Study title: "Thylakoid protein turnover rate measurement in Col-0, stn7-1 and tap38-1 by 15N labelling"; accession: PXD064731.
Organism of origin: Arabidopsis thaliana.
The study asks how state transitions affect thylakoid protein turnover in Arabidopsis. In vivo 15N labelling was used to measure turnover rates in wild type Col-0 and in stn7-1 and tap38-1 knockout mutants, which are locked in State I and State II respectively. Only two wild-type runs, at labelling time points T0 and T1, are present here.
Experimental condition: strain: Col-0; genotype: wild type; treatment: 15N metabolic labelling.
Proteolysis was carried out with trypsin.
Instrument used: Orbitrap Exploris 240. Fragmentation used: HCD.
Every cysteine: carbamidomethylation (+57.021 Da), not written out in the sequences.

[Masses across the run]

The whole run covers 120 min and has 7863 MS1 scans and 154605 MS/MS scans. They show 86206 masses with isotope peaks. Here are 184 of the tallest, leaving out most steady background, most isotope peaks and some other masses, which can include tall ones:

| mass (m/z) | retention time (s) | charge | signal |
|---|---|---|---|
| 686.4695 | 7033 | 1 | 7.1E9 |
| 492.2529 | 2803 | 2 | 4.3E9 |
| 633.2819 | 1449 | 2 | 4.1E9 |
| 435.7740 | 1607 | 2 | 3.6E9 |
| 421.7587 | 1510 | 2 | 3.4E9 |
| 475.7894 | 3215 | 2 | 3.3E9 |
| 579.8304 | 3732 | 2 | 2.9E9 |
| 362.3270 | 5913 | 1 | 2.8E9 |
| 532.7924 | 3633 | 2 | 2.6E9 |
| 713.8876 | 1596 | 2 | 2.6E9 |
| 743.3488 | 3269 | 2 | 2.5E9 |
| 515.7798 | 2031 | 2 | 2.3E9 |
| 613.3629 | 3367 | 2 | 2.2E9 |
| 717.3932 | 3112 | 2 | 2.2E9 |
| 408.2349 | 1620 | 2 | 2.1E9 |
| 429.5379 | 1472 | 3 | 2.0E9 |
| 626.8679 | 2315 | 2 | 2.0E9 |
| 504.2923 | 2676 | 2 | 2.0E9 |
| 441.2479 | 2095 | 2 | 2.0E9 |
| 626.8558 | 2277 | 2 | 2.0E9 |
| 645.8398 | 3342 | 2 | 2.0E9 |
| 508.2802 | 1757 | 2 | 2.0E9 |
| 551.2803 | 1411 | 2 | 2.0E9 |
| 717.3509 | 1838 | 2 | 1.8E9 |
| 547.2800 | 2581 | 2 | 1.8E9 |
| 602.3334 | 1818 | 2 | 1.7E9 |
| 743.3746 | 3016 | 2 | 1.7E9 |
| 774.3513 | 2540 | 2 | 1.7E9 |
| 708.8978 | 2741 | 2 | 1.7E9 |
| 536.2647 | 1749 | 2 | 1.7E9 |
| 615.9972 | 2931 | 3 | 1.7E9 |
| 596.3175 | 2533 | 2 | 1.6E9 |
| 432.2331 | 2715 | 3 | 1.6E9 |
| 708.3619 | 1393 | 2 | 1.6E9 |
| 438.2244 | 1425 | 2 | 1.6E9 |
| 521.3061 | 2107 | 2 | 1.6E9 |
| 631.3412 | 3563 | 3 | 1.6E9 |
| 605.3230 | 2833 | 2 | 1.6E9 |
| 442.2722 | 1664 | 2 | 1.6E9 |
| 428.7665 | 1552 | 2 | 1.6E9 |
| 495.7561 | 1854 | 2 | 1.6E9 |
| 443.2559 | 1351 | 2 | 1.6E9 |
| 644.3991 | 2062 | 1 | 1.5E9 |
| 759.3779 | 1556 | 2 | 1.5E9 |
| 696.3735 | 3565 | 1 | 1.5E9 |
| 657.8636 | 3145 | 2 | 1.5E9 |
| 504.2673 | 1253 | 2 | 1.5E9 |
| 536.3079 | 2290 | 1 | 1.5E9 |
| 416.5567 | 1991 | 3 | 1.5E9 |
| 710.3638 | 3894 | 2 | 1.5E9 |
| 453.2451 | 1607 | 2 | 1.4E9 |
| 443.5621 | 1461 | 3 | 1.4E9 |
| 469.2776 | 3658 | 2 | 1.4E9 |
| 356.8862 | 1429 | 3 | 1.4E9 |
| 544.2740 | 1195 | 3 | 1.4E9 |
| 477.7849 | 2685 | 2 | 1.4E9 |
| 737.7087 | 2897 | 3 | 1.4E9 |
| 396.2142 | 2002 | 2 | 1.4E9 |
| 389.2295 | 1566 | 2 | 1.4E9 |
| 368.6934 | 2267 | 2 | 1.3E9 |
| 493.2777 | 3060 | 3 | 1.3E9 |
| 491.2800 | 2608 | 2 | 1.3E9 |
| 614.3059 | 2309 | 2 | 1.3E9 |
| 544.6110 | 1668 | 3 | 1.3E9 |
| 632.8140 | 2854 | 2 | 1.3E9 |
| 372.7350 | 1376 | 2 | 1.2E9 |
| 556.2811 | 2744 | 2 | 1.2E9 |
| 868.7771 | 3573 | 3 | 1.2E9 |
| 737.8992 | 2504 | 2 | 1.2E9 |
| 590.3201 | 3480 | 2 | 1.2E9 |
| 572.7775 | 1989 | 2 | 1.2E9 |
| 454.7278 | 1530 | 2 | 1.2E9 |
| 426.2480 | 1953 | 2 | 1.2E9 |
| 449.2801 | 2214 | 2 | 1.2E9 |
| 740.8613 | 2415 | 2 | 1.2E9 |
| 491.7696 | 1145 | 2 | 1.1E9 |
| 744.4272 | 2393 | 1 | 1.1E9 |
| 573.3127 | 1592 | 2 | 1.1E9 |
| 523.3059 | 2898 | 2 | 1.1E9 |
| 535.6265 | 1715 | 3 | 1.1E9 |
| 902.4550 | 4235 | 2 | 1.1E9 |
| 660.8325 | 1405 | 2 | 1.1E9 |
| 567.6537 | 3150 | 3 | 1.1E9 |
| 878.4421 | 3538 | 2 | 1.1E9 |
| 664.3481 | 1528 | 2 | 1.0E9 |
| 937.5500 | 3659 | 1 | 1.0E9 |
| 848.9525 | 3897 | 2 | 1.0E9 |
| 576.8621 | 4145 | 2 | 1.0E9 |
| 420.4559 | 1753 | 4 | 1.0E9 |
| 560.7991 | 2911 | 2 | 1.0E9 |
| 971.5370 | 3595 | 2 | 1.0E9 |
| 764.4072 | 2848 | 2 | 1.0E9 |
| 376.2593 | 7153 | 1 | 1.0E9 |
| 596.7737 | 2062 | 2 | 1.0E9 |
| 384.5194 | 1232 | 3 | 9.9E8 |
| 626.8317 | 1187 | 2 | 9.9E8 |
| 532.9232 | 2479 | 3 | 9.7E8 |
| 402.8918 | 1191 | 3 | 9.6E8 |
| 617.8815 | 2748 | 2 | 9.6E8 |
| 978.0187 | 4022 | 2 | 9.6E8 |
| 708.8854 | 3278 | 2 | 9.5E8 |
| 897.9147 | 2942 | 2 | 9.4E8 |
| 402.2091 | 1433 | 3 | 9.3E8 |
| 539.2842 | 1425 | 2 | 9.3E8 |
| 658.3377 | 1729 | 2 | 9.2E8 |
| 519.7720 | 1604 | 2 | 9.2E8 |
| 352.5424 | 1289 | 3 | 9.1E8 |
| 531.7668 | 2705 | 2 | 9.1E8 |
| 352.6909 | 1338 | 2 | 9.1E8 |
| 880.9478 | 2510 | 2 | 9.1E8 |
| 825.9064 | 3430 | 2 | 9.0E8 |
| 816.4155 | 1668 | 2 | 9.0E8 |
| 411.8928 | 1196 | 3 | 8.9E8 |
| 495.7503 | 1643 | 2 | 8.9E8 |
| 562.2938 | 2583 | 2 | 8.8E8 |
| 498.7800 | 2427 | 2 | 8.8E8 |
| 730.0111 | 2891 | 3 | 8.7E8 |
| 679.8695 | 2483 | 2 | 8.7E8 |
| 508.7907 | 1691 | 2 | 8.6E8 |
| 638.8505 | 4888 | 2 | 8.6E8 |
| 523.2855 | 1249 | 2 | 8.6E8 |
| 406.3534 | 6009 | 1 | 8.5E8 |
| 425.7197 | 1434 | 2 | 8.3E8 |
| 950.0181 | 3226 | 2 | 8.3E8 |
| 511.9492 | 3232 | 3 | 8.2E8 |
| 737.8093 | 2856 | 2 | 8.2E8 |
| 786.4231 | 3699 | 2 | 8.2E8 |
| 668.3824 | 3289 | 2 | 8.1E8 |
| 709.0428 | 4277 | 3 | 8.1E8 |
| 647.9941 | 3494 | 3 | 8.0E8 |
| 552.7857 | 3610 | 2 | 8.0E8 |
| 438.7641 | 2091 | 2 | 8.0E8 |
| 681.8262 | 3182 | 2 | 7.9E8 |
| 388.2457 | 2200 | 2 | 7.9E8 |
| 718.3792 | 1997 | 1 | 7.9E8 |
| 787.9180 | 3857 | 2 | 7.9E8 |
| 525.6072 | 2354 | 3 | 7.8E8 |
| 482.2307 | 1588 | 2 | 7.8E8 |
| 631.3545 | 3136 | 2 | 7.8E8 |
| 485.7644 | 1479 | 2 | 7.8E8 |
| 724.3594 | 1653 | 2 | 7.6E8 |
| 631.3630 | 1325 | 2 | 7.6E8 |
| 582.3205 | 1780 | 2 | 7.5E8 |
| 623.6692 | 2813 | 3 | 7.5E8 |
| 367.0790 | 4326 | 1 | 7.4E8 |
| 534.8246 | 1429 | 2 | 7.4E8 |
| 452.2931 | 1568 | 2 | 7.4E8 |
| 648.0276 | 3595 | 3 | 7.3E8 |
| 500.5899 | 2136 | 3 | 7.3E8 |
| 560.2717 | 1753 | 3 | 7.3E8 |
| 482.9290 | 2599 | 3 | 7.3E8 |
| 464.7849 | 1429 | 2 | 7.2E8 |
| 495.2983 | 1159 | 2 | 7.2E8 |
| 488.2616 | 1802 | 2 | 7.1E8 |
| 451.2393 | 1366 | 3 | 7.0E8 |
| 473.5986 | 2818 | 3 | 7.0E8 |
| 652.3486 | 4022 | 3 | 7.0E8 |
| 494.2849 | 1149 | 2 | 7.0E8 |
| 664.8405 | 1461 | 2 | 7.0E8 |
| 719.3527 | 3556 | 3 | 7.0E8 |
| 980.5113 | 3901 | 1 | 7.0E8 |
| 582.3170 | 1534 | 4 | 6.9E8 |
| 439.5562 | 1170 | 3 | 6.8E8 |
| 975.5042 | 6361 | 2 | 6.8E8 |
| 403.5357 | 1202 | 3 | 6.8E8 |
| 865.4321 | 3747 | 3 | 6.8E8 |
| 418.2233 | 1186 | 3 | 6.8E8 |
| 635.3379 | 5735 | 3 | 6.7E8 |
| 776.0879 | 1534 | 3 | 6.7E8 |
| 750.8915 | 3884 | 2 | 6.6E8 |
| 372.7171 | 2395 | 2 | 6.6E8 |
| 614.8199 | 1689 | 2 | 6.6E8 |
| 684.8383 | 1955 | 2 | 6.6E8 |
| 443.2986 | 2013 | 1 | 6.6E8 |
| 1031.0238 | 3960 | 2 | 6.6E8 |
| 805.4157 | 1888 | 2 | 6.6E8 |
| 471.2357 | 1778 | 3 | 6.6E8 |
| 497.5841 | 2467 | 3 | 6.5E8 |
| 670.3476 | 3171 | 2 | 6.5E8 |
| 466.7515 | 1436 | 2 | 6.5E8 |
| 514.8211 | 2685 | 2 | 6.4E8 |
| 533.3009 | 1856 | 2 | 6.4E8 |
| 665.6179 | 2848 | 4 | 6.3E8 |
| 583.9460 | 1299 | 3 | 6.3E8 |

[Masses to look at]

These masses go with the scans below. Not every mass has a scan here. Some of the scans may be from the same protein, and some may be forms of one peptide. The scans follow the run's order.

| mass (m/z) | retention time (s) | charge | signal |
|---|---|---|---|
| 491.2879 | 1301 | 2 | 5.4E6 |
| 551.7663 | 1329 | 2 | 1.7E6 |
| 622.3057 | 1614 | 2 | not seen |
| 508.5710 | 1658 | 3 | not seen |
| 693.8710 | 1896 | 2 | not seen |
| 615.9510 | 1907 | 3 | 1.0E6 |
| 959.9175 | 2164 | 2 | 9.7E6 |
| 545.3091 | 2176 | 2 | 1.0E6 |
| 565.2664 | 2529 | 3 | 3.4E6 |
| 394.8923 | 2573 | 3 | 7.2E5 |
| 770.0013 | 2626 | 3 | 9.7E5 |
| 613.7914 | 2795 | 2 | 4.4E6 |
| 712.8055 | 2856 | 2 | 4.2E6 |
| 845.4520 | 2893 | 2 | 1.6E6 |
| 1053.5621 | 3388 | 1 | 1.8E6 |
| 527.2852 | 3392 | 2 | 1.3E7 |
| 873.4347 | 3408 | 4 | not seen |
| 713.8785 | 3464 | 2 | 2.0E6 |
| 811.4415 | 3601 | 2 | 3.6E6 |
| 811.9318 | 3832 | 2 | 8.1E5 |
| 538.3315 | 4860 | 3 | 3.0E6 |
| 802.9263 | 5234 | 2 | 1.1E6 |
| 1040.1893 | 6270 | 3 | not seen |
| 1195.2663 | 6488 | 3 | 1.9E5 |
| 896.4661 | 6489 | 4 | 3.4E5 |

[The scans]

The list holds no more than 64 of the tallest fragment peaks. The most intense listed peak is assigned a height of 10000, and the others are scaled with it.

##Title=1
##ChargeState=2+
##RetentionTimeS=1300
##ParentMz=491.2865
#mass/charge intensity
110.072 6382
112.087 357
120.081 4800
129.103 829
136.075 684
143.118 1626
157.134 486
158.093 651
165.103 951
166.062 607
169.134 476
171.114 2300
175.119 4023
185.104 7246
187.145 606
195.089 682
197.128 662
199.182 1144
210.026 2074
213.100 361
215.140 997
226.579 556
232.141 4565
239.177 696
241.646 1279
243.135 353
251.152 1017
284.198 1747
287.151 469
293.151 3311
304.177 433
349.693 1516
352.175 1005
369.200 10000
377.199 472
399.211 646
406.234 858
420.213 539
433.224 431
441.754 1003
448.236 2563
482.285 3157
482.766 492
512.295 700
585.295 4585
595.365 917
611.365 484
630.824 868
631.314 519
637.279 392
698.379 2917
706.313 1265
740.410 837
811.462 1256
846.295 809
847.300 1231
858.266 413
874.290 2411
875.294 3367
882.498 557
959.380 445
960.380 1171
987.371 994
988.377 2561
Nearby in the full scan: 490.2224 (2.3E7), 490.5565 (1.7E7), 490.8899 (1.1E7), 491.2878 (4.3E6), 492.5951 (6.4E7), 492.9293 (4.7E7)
Hits:
1. VAIIHAMAR - 0.99
Source protein: Zeaxanthin epoxidase, chloroplastic (ZEP, Q9FGC7)
Annotated peaks: 175.119 is y1; 377.199 is y3; 448.236 is y4; 585.295 is y5; 293.151 is y5^2; 698.379 is y6; 349.693 is y6^2; 811.462 is y7; 406.234 is y7^2; 882.498 is y8; 441.754 is y8^2; 171.114 is b2; 284.198 is b3; 158.093 is y1-NH3; 143.118 is a2; 482.285 is precursor-H2O^2; 110.072 is H immonium; 112.087 is R-NH3 immonium

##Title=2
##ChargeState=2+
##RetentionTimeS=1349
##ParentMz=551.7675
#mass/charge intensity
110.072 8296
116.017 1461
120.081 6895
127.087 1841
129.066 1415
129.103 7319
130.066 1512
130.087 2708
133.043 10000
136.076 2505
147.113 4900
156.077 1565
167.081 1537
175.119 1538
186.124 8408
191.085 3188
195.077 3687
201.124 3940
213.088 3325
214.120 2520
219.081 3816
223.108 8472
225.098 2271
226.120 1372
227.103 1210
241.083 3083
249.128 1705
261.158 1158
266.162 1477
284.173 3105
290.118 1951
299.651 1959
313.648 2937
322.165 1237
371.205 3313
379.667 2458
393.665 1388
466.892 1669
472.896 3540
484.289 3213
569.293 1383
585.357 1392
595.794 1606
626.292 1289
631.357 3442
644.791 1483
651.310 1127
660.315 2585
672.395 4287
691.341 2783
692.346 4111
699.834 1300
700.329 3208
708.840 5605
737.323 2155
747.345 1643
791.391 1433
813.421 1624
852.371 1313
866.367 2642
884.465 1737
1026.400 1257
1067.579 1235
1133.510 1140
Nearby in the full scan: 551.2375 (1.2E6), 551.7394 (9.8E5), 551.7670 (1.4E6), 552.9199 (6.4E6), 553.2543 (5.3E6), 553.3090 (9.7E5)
Hits:
1. M[Oxidation]AAIMASTYK - 0.90
Source protein: Zeaxanthin epoxidase, chloroplastic (ZEP, Q9FGC7)
Annotated peaks: 147.113 is y1; 569.293 is y5; 813.421 is y7; 884.465 is y8; 219.081 is b2; 290.118 is b3; 129.103 is y1-H2O; 130.087 is y1-NH3; 226.120 is b3-CH4SO; 191.085 is a2; 136.076 is Y immonium

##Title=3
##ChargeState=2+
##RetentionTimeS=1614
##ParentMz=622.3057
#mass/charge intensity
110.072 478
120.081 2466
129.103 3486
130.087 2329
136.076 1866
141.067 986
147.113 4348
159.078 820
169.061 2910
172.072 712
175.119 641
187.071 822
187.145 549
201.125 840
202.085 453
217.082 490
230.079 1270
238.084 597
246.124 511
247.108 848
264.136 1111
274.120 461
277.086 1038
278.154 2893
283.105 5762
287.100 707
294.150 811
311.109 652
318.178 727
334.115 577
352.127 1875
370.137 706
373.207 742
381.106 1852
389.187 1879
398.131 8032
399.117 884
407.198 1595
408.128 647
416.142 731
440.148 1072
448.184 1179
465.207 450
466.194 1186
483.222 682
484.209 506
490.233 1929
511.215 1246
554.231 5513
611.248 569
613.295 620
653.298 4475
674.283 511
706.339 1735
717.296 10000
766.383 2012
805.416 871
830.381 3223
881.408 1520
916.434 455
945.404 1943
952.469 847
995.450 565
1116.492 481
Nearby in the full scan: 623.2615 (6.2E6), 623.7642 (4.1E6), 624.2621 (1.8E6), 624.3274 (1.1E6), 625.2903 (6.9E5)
Hits:
1. QYFVSSDVGGGK - 0.90
Source protein: Zeaxanthin epoxidase, chloroplastic (ZEP, Q9FGC7)
Annotated peaks: 147.113 is y1; 318.178 is y4; 706.339 is y8; 952.469 is y10; 129.103 is y1-H2O; 130.087 is y1-NH3; 274.120 is b2-H2O; 264.136 is a2; 613.295 is precursor-H2O^2; 120.081 is F immonium; 136.076 is Y immonium

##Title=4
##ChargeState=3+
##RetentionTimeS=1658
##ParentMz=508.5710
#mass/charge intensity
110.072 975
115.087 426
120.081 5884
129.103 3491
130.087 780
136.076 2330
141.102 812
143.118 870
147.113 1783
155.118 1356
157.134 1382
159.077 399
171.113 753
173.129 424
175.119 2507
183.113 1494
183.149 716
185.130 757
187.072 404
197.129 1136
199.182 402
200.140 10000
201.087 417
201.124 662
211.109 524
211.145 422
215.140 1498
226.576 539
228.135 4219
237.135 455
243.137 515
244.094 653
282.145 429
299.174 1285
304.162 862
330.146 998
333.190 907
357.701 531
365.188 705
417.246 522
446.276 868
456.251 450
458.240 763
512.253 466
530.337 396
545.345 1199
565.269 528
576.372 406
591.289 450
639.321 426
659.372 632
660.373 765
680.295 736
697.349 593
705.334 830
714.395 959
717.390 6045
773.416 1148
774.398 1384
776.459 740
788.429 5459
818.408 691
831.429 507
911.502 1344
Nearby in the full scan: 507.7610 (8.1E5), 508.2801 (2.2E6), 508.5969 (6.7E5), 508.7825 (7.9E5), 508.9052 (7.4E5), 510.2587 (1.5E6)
Hits:
1. VHQFAGGFDAESMK - 0.99
Source protein: Protein CHUP1, chloroplastic (CHUP1, Q9LI74)
Annotated peaks: 147.113 is y1; 565.269 is y5; 680.295 is y6; 237.135 is b2; 365.188 is b3; 512.253 is b4; 697.349 is b7; 129.103 is y1-H2O; 130.087 is y1-NH3; 110.072 is H immonium; 120.081 is F immonium
Another precursor seems to contribute: NLAGDVIGTR (2+, m/z 508.28): 175.119 is y1; 228.135 is b2; 299.174 is b3; 333.190 is y3; 446.276 is y4; 545.345 is y5; 660.373 is y6; 717.390 is y7; 788.429 is y8

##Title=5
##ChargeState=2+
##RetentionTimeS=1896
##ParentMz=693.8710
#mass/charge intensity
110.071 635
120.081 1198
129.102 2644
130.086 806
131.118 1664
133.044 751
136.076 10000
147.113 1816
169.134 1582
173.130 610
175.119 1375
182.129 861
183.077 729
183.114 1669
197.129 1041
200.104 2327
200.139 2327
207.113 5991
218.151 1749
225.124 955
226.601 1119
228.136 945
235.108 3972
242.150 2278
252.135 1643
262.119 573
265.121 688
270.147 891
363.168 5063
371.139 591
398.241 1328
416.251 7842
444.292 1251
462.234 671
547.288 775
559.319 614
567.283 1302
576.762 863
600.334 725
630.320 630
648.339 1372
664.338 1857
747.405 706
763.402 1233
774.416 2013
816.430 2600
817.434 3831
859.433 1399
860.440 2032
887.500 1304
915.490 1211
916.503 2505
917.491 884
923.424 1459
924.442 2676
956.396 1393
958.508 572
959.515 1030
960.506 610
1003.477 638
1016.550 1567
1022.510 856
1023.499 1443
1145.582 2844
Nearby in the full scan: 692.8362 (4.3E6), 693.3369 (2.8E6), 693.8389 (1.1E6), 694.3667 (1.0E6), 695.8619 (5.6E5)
Hits:
1. LQEELSQN[Deamidated]GIVR - 0.90
Source protein: Protein CHUP1, chloroplastic (CHUP1, Q9LI74)
Annotated peaks: 175.119 is y1; 444.292 is y4; 559.319 is y5; 774.416 is y7; 887.500 is y8; 1016.550 is y9; 1145.582 is y10; 242.150 is b2; 225.124 is b2-NH3

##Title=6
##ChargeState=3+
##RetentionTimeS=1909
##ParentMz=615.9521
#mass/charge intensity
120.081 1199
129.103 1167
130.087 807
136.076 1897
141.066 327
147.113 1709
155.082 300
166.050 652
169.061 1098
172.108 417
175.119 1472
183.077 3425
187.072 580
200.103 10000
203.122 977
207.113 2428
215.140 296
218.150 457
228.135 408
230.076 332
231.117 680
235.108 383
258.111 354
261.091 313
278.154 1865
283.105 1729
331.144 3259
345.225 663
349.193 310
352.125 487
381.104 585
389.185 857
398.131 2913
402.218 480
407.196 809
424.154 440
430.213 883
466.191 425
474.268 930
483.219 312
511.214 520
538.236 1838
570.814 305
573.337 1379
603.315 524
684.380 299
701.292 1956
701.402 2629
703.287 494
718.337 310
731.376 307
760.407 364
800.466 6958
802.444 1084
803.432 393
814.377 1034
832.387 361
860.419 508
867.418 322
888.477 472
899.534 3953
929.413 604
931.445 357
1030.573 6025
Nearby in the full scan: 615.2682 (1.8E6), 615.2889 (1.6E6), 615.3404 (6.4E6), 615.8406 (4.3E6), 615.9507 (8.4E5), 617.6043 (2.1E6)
Hits:
1. KYEVEMAYNDGELER - 0.90
Source protein: Protein CHUP1, chloroplastic (CHUP1, Q9LI74)
Annotated peaks: 175.119 is y1; 603.315 is y5; 718.337 is y6; 832.387 is y7; 814.377 is y7-H2O; 136.076 is Y immonium

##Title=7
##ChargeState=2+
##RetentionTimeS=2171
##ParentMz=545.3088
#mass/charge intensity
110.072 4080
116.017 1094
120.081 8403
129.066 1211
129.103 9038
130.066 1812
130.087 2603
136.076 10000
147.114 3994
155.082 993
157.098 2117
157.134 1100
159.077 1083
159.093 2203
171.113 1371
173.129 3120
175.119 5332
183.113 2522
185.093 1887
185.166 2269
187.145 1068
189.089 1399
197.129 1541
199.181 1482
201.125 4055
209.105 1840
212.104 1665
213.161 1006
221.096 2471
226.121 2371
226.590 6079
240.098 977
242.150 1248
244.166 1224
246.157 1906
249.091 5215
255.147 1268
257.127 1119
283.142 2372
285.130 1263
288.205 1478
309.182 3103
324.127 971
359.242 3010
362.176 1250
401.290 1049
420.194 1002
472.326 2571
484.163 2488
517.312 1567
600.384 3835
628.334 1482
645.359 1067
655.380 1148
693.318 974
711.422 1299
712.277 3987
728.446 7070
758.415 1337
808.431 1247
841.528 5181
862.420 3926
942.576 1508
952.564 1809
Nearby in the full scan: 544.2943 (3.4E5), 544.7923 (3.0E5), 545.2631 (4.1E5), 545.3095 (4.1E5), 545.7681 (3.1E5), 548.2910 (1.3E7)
Hits:
1. M[Oxidation]TLQQILAR - 0.99
Source protein: Zeaxanthin epoxidase, chloroplastic (ZEP, Q9FGC7)
Annotated peaks: 175.119 is y1; 246.157 is y2; 359.242 is y3; 472.326 is y4; 600.384 is y5; 728.446 is y6; 841.528 is y7; 942.576 is y8; 249.091 is b2; 362.176 is b3; 711.422 is y6-NH3; 185.093 is b2-CH4SO; 221.096 is a2

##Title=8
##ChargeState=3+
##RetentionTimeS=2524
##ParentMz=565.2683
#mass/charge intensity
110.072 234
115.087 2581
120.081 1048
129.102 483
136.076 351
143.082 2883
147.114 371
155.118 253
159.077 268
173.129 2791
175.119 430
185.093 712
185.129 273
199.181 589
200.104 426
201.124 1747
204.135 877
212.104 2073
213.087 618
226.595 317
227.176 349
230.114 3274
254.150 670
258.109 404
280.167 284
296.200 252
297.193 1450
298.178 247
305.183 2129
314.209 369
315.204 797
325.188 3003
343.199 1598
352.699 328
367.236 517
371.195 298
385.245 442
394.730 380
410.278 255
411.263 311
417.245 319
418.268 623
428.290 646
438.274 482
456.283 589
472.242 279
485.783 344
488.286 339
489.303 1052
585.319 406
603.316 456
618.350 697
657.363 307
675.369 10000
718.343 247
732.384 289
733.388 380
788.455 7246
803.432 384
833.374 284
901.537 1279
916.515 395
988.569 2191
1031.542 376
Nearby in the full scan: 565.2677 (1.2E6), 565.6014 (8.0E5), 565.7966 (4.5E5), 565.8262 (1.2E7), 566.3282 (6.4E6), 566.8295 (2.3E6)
Hits:
1. LREWFEDDDALER - 0.90
Source protein: Zeaxanthin epoxidase, chloroplastic (ZEP, Q9FGC7)
Annotated peaks: 175.119 is y1; 417.245 is y3; 488.286 is y4; 603.316 is y5; 718.343 is y6; 833.374 is y7; 585.319 is b4; 732.384 is b5; 120.081 is F immonium

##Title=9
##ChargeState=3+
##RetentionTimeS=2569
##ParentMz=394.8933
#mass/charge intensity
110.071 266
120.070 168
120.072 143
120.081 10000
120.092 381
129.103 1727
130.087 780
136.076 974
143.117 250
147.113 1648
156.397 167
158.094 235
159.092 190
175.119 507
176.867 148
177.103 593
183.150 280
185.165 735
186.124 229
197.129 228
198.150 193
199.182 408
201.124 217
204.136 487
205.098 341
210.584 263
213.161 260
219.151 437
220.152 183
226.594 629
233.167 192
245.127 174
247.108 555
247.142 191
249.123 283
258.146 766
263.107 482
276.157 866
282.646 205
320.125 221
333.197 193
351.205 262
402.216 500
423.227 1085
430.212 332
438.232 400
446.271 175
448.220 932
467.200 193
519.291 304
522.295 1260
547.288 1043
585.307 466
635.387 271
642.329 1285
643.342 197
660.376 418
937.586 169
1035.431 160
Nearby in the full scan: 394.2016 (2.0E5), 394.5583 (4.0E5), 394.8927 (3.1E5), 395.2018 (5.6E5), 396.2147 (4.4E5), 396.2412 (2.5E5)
Hits:
1. KGFDVLVFEK with an M+1 precursor - 0.99
Source protein: Zeaxanthin epoxidase, chloroplastic (ZEP, Q9FGC7)
Annotated peaks: 147.113 is y1; 276.157 is y2; 423.227 is y3; 522.295 is y4; 635.387 is y5; 186.124 is b2; 333.197 is b3; 448.220 is b4; 547.288 is b5; 660.376 is b6; 129.103 is y1-H2O; 130.087 is y1-NH3; 258.146 is y2-H2O; 158.094 is b3-H2O^2; 430.212 is b4-H2O; 643.342 is b6-NH3; 177.103 is int. GF-CO; 185.165 is int. VL-CO; 205.098 is int. GF; 213.161 is int. VL; 263.107 is int. FD; 320.125 is int. GFD; 120.081 is F immonium

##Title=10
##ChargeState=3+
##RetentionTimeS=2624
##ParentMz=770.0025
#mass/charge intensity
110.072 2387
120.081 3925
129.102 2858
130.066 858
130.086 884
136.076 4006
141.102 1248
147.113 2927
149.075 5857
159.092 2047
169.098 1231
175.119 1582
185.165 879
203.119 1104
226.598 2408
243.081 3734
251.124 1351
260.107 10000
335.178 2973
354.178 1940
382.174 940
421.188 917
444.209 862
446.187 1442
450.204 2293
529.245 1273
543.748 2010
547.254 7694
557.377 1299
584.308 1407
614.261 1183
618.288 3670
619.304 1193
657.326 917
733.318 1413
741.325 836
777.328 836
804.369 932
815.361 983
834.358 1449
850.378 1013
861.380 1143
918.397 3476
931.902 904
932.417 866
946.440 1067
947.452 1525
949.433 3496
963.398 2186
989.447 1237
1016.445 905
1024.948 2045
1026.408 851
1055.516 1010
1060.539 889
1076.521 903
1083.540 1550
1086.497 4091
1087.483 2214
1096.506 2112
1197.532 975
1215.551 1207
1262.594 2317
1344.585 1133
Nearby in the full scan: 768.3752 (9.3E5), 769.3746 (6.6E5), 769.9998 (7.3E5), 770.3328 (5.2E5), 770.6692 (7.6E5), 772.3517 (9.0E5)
Hits:
1. MQWYAFHEEPAGGADAPN[Deamidated]GMK - 0.99
Source protein: Zeaxanthin epoxidase, chloroplastic (ZEP, Q9FGC7)
Annotated peaks: 147.113 is y1; 335.178 is y3; 450.204 is y4; 547.254 is y5; 618.288 is y6; 733.318 is y7; 804.369 is y8; 861.380 is y9; 918.397 is y10; 989.447 is y11; 1086.497 is y12; 543.748 is y12^2; 1215.551 is y13; 1344.585 is y14; 741.325 is y15^2; 850.378 is y17^2; 931.902 is y18^2; 1024.948 is y19^2; 260.107 is b2; 446.187 is b3; 129.102 is y1-H2O; 130.086 is y1-NH3; 1197.532 is y13-H2O; 1016.445 is y19-NH3^2; 243.081 is b2-NH3; 141.102 is int. PA-CO; 169.098 is int. PA; 354.178 is int. PAGGA; 382.174 is int. YAF; 421.188 is int. WYA; 110.072 is H immonium; 120.081 is F immonium; 136.076 is Y immonium; 159.092 is W immonium

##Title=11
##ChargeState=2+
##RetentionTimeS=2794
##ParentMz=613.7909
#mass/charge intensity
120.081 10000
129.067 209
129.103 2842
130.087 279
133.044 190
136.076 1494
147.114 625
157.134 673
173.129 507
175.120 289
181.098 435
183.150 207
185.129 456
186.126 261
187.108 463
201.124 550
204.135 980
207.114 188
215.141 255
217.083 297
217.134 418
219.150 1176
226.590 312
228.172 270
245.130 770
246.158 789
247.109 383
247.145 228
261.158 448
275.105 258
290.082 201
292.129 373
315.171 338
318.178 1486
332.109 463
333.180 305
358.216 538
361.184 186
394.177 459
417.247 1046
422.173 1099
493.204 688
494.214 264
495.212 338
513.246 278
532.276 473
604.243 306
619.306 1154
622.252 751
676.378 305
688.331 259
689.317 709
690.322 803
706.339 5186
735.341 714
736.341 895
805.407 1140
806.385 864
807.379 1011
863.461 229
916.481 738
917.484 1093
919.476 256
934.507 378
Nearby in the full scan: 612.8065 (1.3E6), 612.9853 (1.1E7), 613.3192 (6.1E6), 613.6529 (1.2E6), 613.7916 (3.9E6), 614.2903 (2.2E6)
Against scan 3, this peptide measures about 17.03 Da lighter. Recurring here: scan 3's y1, y4 and y8.
Hits:
1. [Gln->pyro-Glu]-QYFVSSDVGGGK - 0.99
Source protein: Zeaxanthin epoxidase, chloroplastic (ZEP, Q9FGC7)
Annotated peaks: 147.114 is y1; 204.135 is y2; 261.158 is y3; 318.178 is y4; 417.247 is y5; 532.276 is y6; 619.306 is y7; 706.339 is y8; 805.407 is y9; 275.105 is b2; 422.173 is b3; 129.103 is y1-H2O; 130.087 is y1-NH3; 186.126 is y2-H2O; 187.108 is y2-NH3; 688.331 is y8-H2O; 689.317 is y8-NH3; 247.109 is a2; 394.177 is a3; 219.150 is int. FV-CO; 247.145 is int. FV; 120.081 is F immonium; 136.076 is Y immonium
Another precursor seems to contribute: KVPFISEDIALECEGK (3+, m/z 612.31): 228.172 is b2; 333.180 is y3; 622.252 is y5; 735.341 is y6; 916.481 is b8

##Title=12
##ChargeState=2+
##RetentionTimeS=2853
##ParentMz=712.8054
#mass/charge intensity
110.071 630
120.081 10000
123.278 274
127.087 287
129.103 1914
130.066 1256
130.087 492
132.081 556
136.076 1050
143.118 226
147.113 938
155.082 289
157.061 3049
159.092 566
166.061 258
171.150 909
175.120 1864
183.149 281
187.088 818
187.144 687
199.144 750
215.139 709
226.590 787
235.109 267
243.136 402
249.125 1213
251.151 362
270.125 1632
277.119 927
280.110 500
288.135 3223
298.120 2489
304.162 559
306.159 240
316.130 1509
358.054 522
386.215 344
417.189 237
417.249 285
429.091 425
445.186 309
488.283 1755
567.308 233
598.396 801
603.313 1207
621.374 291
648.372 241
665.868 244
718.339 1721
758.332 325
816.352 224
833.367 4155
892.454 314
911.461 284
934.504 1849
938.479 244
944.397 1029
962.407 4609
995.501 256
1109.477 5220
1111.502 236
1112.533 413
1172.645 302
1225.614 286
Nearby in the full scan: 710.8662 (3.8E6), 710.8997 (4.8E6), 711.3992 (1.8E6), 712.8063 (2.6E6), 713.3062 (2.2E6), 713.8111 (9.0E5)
Relative to scan 8, the neutral mass is about 269.19 Da lighter. The peaks in common include scan 8's y1, y3, y4, y5, y6 and y7. Moved by the same mass: scan 8's b4 to 316.130 (b2 here).
Hits:
1. EWFEDDDALER - 0.99
Source protein: Zeaxanthin epoxidase, chloroplastic (ZEP, Q9FGC7)
Annotated peaks: 175.120 is y1; 304.162 is y2; 417.249 is y3; 488.283 is y4; 603.313 is y5; 718.339 is y6; 833.367 is y7; 417.189 is y7^2; 962.407 is y8; 1109.477 is y9; 316.130 is b2; 944.397 is y8-H2O; 298.120 is b2-H2O; 445.186 is b3-H2O; 288.135 is a2; 215.139 is int. LE-CO; 243.136 is int. LE; 249.125 is int. FE-CO; 277.119 is int. FE; 120.081 is F immonium; 159.092 is W immonium

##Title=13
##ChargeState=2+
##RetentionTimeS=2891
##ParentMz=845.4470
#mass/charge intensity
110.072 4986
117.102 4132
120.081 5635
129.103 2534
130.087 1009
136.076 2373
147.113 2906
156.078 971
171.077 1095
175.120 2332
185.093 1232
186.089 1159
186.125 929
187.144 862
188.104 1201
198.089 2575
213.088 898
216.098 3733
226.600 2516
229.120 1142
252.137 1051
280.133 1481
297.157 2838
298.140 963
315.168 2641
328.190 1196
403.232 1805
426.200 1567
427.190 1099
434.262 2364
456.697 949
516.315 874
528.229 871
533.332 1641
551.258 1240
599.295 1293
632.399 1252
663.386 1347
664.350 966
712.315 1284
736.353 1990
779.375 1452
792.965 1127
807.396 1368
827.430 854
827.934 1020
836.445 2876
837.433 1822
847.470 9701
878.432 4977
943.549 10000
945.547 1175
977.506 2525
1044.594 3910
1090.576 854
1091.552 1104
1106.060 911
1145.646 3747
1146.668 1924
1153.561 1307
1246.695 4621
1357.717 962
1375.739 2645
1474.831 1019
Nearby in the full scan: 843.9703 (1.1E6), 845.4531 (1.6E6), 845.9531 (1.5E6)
Hits:
1. QSVETTTPVDVVSSLK - 0.99
Source protein: Zeaxanthin epoxidase, chloroplastic (ZEP, Q9FGC7)
Annotated peaks: 147.113 is y1; 434.262 is y4; 533.332 is y5; 632.399 is y6; 943.549 is y9; 1044.594 is y10; 1145.646 is y11; 1246.695 is y12; 1375.739 is y13; 216.098 is b2; 315.168 is b3; 129.103 is y1-H2O; 130.087 is y1-NH3; 1357.717 is y13-H2O; 198.089 is b2-H2O; 297.157 is b3-H2O; 298.140 is b3-NH3; 426.200 is b4-H2O; 528.229 is b5-NH3; 188.104 is a2; 836.445 is precursor-H2O^2; 229.120 is int. VE

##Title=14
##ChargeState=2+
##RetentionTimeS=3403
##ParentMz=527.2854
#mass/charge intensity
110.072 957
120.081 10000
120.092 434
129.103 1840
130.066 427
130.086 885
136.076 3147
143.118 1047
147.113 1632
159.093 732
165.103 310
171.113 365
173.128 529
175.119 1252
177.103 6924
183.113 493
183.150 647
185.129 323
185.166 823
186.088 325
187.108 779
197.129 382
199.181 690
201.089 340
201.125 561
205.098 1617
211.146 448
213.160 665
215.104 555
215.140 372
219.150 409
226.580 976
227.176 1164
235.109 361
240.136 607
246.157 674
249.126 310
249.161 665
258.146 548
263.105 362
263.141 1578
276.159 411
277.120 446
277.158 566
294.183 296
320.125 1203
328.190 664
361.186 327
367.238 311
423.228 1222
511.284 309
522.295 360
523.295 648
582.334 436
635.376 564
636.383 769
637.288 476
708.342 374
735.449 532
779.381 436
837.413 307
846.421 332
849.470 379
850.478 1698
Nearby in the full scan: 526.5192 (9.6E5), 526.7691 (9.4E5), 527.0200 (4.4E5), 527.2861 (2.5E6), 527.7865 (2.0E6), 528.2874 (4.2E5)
Hits:
1. GFDVLVFEK - 0.99
Source protein: Zeaxanthin epoxidase, chloroplastic (ZEP, Q9FGC7)
Annotated peaks: 147.113 is y1; 276.159 is y2; 423.228 is y3; 522.295 is y4; 635.376 is y5; 849.470 is y7; 205.098 is b2; 320.125 is b3; 129.103 is y1-H2O; 130.086 is y1-NH3; 258.146 is y2-H2O; 177.103 is a2; 185.166 is int. VL-CO; 187.108 is int. DV-CO; 213.160 is int. VL; 215.104 is int. DV; 235.109 is int. FD-CO; 249.126 is int. FE-CO; 263.105 is int. FD; 277.120 is int. FE; 328.190 is int. DVL; 120.081 is F immonium

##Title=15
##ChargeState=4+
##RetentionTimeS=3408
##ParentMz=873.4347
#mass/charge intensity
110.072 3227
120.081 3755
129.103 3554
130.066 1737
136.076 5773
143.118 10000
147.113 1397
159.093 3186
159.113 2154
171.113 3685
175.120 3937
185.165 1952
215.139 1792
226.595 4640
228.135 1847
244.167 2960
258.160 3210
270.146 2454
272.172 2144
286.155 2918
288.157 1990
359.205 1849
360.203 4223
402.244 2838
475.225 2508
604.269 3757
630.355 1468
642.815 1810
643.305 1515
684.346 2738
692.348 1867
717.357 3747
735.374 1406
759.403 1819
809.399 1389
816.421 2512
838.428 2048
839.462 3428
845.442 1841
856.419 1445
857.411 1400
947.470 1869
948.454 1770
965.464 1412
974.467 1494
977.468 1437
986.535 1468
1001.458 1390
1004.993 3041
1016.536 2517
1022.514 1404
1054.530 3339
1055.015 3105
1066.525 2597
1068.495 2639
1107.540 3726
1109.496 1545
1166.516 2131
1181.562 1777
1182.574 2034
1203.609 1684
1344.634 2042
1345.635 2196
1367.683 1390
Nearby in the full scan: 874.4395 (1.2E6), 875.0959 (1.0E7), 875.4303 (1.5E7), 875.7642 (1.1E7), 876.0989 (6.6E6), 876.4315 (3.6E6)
Hits:
1. AVGEDVIRNESNVVDFEDSGDKVTVVLEN[Deamidated]GQR - 0.85
2. anything else - 0.15
Source protein: Zeaxanthin epoxidase, chloroplastic (ZEP, Q9FGC7)
Annotated peaks: 175.120 is y1; 360.203 is y3; 475.225 is y4; 604.269 is y5; 717.357 is y6; 816.421 is y7; 1016.536 is y9; 809.399 is y15^2; 947.470 is y17^2; 1004.993 is y18^2; 1054.530 is y19^2; 1107.540 is y30^3; 171.113 is b2; 228.135 is b3; 684.346 is b7; 642.815 is b12^2; 692.348 is b13^2; 286.155 is y2-NH3; 1066.525 is b10-NH3; 143.118 is a2; 120.081 is F immonium

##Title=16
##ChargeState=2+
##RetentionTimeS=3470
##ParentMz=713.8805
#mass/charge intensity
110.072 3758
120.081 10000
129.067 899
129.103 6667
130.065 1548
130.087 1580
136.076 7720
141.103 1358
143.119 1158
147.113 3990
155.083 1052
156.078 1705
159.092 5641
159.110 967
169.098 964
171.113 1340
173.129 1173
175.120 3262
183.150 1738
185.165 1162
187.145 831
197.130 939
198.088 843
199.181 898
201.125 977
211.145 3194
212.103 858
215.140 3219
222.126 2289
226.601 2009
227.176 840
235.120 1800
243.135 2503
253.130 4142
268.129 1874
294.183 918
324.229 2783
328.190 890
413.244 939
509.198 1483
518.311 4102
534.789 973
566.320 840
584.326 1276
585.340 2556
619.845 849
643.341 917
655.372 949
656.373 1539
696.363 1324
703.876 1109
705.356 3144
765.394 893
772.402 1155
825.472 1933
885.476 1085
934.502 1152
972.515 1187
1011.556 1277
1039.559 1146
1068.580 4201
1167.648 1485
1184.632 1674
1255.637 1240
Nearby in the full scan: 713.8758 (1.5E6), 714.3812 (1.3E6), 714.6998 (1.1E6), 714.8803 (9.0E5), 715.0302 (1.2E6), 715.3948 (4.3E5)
Hits:
1. LEGELLEYYGLK - 0.90
Source protein: Protein CHUP1, chloroplastic (CHUP1, Q9LI74)
Annotated peaks: 147.113 is y1; 643.341 is y5; 772.402 is y6; 885.476 is y7; 1184.632 is y10; 243.135 is b2; 655.372 is b6; 129.103 is y1-H2O; 130.087 is y1-NH3; 215.140 is a2; 705.356 is precursor-NH3^2; 413.244 is int. GELL; 136.076 is Y immonium

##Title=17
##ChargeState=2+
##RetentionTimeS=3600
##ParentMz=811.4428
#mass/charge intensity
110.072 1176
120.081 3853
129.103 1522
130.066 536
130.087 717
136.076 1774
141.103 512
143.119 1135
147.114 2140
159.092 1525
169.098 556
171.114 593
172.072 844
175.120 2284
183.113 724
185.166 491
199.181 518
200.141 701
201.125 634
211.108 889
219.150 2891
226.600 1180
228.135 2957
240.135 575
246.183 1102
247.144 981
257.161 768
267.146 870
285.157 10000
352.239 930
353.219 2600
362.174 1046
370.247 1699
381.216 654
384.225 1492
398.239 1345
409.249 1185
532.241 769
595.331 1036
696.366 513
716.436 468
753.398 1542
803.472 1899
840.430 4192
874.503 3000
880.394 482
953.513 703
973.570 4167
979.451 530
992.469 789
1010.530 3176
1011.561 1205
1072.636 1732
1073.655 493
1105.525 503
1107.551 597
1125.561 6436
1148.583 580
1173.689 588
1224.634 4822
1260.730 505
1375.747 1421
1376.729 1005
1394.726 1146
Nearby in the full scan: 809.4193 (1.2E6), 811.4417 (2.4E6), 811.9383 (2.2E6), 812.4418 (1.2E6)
Hits:
1. INGLVDGISGTWYVK - 0.90
Source protein: Zeaxanthin epoxidase, chloroplastic (ZEP, Q9FGC7)
Annotated peaks: 147.114 is y1; 246.183 is y2; 409.249 is y3; 595.331 is y4; 696.366 is y5; 753.398 is y6; 840.430 is y7; 953.513 is y8; 1010.530 is y9; 1125.561 is y10; 1224.634 is y11; 1394.726 is y13; 228.135 is b2; 285.157 is b3; 398.239 is b4; 129.103 is y1-H2O; 130.087 is y1-NH3; 1107.551 is y10-H2O; 1376.729 is y13-H2O; 211.108 is b2-NH3; 267.146 is b3-H2O; 381.216 is b4-NH3; 200.141 is a2; 257.161 is a3; 370.247 is a4; 143.119 is int. GL-CO; 171.114 is int. GL; 172.072 is int. NG; 183.113 is int. IS-H2O; 201.125 is int. IS; 384.225 is int. NGLV; 136.076 is Y immonium; 159.092 is W immonium

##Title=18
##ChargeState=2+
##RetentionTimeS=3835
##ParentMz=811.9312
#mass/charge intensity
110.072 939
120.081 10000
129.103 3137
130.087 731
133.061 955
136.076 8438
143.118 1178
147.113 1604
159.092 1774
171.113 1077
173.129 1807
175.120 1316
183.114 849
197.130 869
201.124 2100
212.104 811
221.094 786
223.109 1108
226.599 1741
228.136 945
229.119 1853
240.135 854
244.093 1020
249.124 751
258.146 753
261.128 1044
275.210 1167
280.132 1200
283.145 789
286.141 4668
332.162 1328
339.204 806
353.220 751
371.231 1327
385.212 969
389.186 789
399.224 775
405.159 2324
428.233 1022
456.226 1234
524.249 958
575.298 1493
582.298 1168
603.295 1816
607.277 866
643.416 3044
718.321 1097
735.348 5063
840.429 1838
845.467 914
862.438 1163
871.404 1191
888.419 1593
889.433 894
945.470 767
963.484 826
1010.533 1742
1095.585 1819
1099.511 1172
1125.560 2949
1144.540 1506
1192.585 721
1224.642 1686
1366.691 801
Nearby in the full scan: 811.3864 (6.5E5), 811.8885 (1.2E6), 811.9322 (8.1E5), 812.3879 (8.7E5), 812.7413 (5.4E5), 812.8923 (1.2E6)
Against scan 17, this peptide measures about 0.98 Da heavier. The peaks in common include that scan's y1, y7, y9 and y10. Shifted by that mass: scan 17's b2 to 229.119, b3 to 286.141, b4 to 399.224.
Hits:
1. IN[Deamidated]GLVDGISGTWYVK - 0.98
Source protein: Zeaxanthin epoxidase, chloroplastic (ZEP, Q9FGC7)
Annotated peaks: 147.113 is y1; 840.429 is y7; 1010.533 is y9; 1125.560 is y10; 229.119 is b2; 286.141 is b3; 399.224 is b4; 129.103 is y1-H2O; 130.087 is y1-NH3; 201.124 is a2; 258.146 is a3; 371.231 is a4; 385.212 is int. N[Deamidated]GLV; 136.076 is Y immonium; 159.092 is W immonium

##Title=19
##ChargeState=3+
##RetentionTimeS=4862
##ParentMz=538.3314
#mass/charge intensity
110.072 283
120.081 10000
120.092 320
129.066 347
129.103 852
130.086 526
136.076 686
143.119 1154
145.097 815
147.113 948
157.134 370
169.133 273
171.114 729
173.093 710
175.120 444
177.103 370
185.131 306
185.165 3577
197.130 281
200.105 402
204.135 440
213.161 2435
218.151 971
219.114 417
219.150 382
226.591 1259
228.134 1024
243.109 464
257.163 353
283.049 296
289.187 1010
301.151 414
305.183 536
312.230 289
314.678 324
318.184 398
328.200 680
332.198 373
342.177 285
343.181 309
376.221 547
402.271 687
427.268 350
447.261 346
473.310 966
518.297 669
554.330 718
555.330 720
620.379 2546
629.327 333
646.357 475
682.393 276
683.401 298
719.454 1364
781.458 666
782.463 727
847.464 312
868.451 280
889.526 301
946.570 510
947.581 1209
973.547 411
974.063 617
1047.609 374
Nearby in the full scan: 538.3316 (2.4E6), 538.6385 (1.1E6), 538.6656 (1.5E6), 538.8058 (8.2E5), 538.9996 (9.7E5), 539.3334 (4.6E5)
Hits:
1. VLVAGGGIGGLVFALAAK - 0.99
Source protein: Zeaxanthin epoxidase, chloroplastic (ZEP, Q9FGC7)
Annotated peaks: 147.113 is y1; 218.151 is y2; 289.187 is y3; 145.097 is y3^2; 402.271 is y4; 473.310 is y5; 620.379 is y6; 719.454 is y7; 946.570 is y10; 213.161 is b2; 312.230 is b3; 554.330 is b7; 781.458 is b10; 129.103 is y1-H2O; 130.086 is y1-NH3; 185.165 is a2; 129.066 is int. AG; 143.119 is int. VA-CO; 157.134 is int. AL-CO; 171.114 is int. VA; 185.131 is int. AL; 219.114 is int. FA; 228.134 is int. VAG; 243.109 is int. AGGG; 318.184 is int. VFA; 332.198 is int. FAL; 120.081 is F immonium

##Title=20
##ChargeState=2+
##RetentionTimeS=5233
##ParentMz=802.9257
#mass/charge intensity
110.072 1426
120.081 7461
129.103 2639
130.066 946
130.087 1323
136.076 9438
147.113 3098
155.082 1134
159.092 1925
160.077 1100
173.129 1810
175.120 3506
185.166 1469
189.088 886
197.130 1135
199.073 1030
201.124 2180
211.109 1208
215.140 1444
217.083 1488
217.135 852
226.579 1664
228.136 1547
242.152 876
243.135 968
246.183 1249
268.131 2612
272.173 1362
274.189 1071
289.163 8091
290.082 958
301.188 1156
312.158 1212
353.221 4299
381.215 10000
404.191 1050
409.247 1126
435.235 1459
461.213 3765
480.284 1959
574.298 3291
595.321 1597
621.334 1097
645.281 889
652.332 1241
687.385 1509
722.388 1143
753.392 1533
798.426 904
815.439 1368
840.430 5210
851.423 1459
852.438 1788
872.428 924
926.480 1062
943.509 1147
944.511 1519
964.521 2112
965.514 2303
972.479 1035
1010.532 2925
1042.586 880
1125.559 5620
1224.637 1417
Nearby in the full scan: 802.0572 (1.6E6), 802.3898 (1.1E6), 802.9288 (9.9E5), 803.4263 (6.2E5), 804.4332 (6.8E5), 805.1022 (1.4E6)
Against scan 17, this peptide measures about 17.03 Da lighter. Recurring here: scan 17's y1, y2, y3, y4, y6, y7, y10 and y11. Moved by the same mass: that scan's b4 to 381.215.
Hits:
1. IN[Ammonia-loss]GLVDGISGTWYVK - 0.60
2. anything else - 0.40
Source protein: Zeaxanthin epoxidase, chloroplastic (ZEP, Q9FGC7), if the peptide is right
Annotated peaks: 147.113 is y1; 246.183 is y2; 409.247 is y3; 595.321 is y4; 753.392 is y6; 840.430 is y7; 1125.559 is y10; 1224.637 is y11; 211.109 is b2; 268.131 is b3; 381.215 is b4; 480.284 is b5; 652.332 is b7; 852.438 is b9; 1010.532 is b11; 129.103 is y1-H2O; 130.087 is y1-NH3; 353.221 is a4; 173.129 is int. IS-CO; 201.124 is int. IS; 136.076 is Y immonium; 159.092 is W immonium

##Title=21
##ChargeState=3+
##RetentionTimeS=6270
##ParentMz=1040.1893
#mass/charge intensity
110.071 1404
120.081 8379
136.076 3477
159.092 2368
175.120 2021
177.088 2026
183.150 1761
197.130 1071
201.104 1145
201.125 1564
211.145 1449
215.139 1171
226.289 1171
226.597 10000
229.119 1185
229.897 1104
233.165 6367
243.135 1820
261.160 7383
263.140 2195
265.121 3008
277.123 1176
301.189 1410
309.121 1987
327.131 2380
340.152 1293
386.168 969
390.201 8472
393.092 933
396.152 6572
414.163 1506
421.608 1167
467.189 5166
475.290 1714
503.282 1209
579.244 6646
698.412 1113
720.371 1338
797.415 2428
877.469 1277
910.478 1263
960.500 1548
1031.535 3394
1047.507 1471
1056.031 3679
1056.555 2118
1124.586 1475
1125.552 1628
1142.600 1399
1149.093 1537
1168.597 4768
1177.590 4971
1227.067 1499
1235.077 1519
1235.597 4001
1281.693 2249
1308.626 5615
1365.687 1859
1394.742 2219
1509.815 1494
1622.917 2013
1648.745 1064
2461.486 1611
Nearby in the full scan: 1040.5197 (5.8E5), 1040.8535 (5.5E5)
Hits:
1. LFEIFDGWCDNVLDLLHATEEEAILR - 0.99
Source protein: Zeaxanthin epoxidase, chloroplastic (ZEP, Q9FGC7)
Annotated peaks: 175.120 is y1; 301.189 is y5^2; 960.500 is y8; 1031.535 is y9; 1168.597 is y10; 1281.693 is y11; 1394.742 is y12; 1509.815 is y13; 1056.031 is y18^2; 1177.590 is y20^2; 1235.077 is y21^2; 1308.626 is y22^2; 261.160 is b2; 390.201 is b3; 503.282 is b4; 1047.507 is y18-NH3^2; 233.165 is a2; 475.290 is a4; 201.125 is int. LD-CO; 215.139 is int. EI-CO; 229.119 is int. LD; 243.135 is int. EI; 110.071 is H immonium; 120.081 is F immonium; 159.092 is W immonium

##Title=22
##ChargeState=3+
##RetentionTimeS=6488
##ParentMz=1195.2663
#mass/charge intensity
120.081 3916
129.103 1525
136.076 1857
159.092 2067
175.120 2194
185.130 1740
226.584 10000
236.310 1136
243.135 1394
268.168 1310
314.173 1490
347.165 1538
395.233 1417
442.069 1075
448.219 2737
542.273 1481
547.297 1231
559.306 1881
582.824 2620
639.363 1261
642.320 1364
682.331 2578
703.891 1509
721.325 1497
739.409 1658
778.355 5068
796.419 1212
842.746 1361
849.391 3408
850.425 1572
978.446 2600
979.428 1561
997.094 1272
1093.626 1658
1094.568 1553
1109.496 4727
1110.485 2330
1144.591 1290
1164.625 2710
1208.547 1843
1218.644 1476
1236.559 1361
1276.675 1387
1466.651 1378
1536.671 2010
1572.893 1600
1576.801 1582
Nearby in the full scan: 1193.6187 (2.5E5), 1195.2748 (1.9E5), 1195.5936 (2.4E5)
Hits:
1. GPIQIQSNALAALEAIDIEVAEQVMEAGCITGDR with an M+1 precursor - 0.85
2. GPIQIQSNALAALEAIDIEVAEQ[Deamidated]VMEAGCITGDR - 0.05
Either deamidation, or the instrument picked a heavier isotope.
Source protein: Zeaxanthin epoxidase, chloroplastic (ZEP, Q9FGC7)
Annotated peaks, assuming the first: 175.120 is y1; 347.165 is y3; 448.219 is y4; 721.325 is y6; 778.355 is y7; 849.391 is y8; 978.446 is y9; 1208.547 is y11; 1536.671 is y14; 268.168 is b3; 1164.625 is b12; 1572.893 is b16-H2O; 314.173 is int. ALE

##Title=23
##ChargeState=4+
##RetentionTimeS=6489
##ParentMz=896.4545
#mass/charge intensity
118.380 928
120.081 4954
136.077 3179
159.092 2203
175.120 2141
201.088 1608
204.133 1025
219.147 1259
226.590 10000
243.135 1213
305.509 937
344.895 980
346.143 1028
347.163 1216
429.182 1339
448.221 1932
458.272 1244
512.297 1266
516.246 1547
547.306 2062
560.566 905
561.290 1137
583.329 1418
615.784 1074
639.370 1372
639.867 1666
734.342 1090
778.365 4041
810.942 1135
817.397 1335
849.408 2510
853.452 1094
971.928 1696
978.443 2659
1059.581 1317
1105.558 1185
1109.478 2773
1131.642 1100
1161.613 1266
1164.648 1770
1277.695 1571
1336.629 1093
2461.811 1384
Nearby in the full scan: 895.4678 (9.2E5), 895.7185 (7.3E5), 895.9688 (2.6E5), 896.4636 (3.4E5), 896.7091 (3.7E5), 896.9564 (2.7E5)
Hits:
1. GPIQIQSNALAALEAIDIEVAEQVMEAGCITGDR - 0.60
2. anything else - 0.40
Source protein: Zeaxanthin epoxidase, chloroplastic (ZEP, Q9FGC7), if the peptide is right
Annotated peaks: 175.120 is y1; 347.163 is y3; 448.221 is y4; 561.290 is y5; 778.365 is y7; 849.408 is y8; 978.443 is y9; 1109.478 is y10; 1336.629 is y12; 1164.648 is b12

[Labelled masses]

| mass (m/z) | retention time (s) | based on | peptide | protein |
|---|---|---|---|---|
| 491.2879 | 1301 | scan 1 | VAIIHAMAR | ZEP |
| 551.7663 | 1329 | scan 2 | M[Oxidation]AAIMASTYK | ZEP |
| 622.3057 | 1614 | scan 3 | QYFVSSDVGGGK | ZEP |
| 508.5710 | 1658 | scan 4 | VHQFAGGFDAESMK | CHUP1 |
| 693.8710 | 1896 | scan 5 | LQEELSQN[Deamidated]GIVR | CHUP1 |
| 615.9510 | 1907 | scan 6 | KYEVEMAYNDGELER | CHUP1 |
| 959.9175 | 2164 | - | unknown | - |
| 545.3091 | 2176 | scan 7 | M[Oxidation]TLQQILAR | ZEP |
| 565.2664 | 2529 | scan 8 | LREWFEDDDALER | ZEP |
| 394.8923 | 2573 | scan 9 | KGFDVLVFEK with an M+1 precursor | ZEP |
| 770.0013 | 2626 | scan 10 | MQWYAFHEEPAGGADAPN[Deamidated]GMK | ZEP |
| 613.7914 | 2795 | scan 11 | [Gln->pyro-Glu]-QYFVSSDVGGGK | ZEP |
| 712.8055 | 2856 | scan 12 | EWFEDDDALER | ZEP |
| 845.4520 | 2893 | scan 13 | QSVETTTPVDVVSSLK | ZEP |
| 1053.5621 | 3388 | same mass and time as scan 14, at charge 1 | GFDVLVFEK | ZEP |
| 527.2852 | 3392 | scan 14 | GFDVLVFEK | ZEP |
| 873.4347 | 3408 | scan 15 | AVGEDVIRNESNVVDFEDSGDKVTVVLEN[Deamidated]GQR | ZEP |
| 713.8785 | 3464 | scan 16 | LEGELLEYYGLK | CHUP1 |
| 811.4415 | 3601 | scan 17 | INGLVDGISGTWYVK | ZEP |
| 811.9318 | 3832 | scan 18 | IN[Deamidated]GLVDGISGTWYVK | ZEP |
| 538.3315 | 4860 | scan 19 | VLVAGGGIGGLVFALAAK | ZEP |
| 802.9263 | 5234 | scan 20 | IN[Ammonia-loss]GLVDGISGTWYVK (uncertain) | ZEP, if the peptide is right |
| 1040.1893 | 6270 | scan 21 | LFEIFDGWCDNVLDLLHATEEEAILR | ZEP |
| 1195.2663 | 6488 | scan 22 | GPIQIQSNALAALEAIDIEVAEQVMEAGCITGDR with an M+1 precursor | ZEP |
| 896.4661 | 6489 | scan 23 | GPIQIQSNALAALEAIDIEVAEQVMEAGCITGDR (uncertain) | ZEP, if the peptide is right |

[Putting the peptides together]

- Scans 1, 2, 3, 7, 8, 9, 10, 11, 12, 13, 14, 15, 17, 18, 19, 21 and 22: 15 peptides of Zeaxanthin epoxidase, chloroplastic (ZEP, Q9FGC7). These scans cover residues 83-100, 102-111, 124-172, 193-233, 291-323, 326-351, 406-421, 431-449 and 515-527 of its 667 residues. Scans 20 and 23 may belong here too.
- Scans 4, 5, 6 and 16: 4 peptides of Protein CHUP1, chloroplastic (CHUP1, Q9LI74). These scans cover residues 119-133, 148-159, 196-207 and 960-973 of its 1004 residues.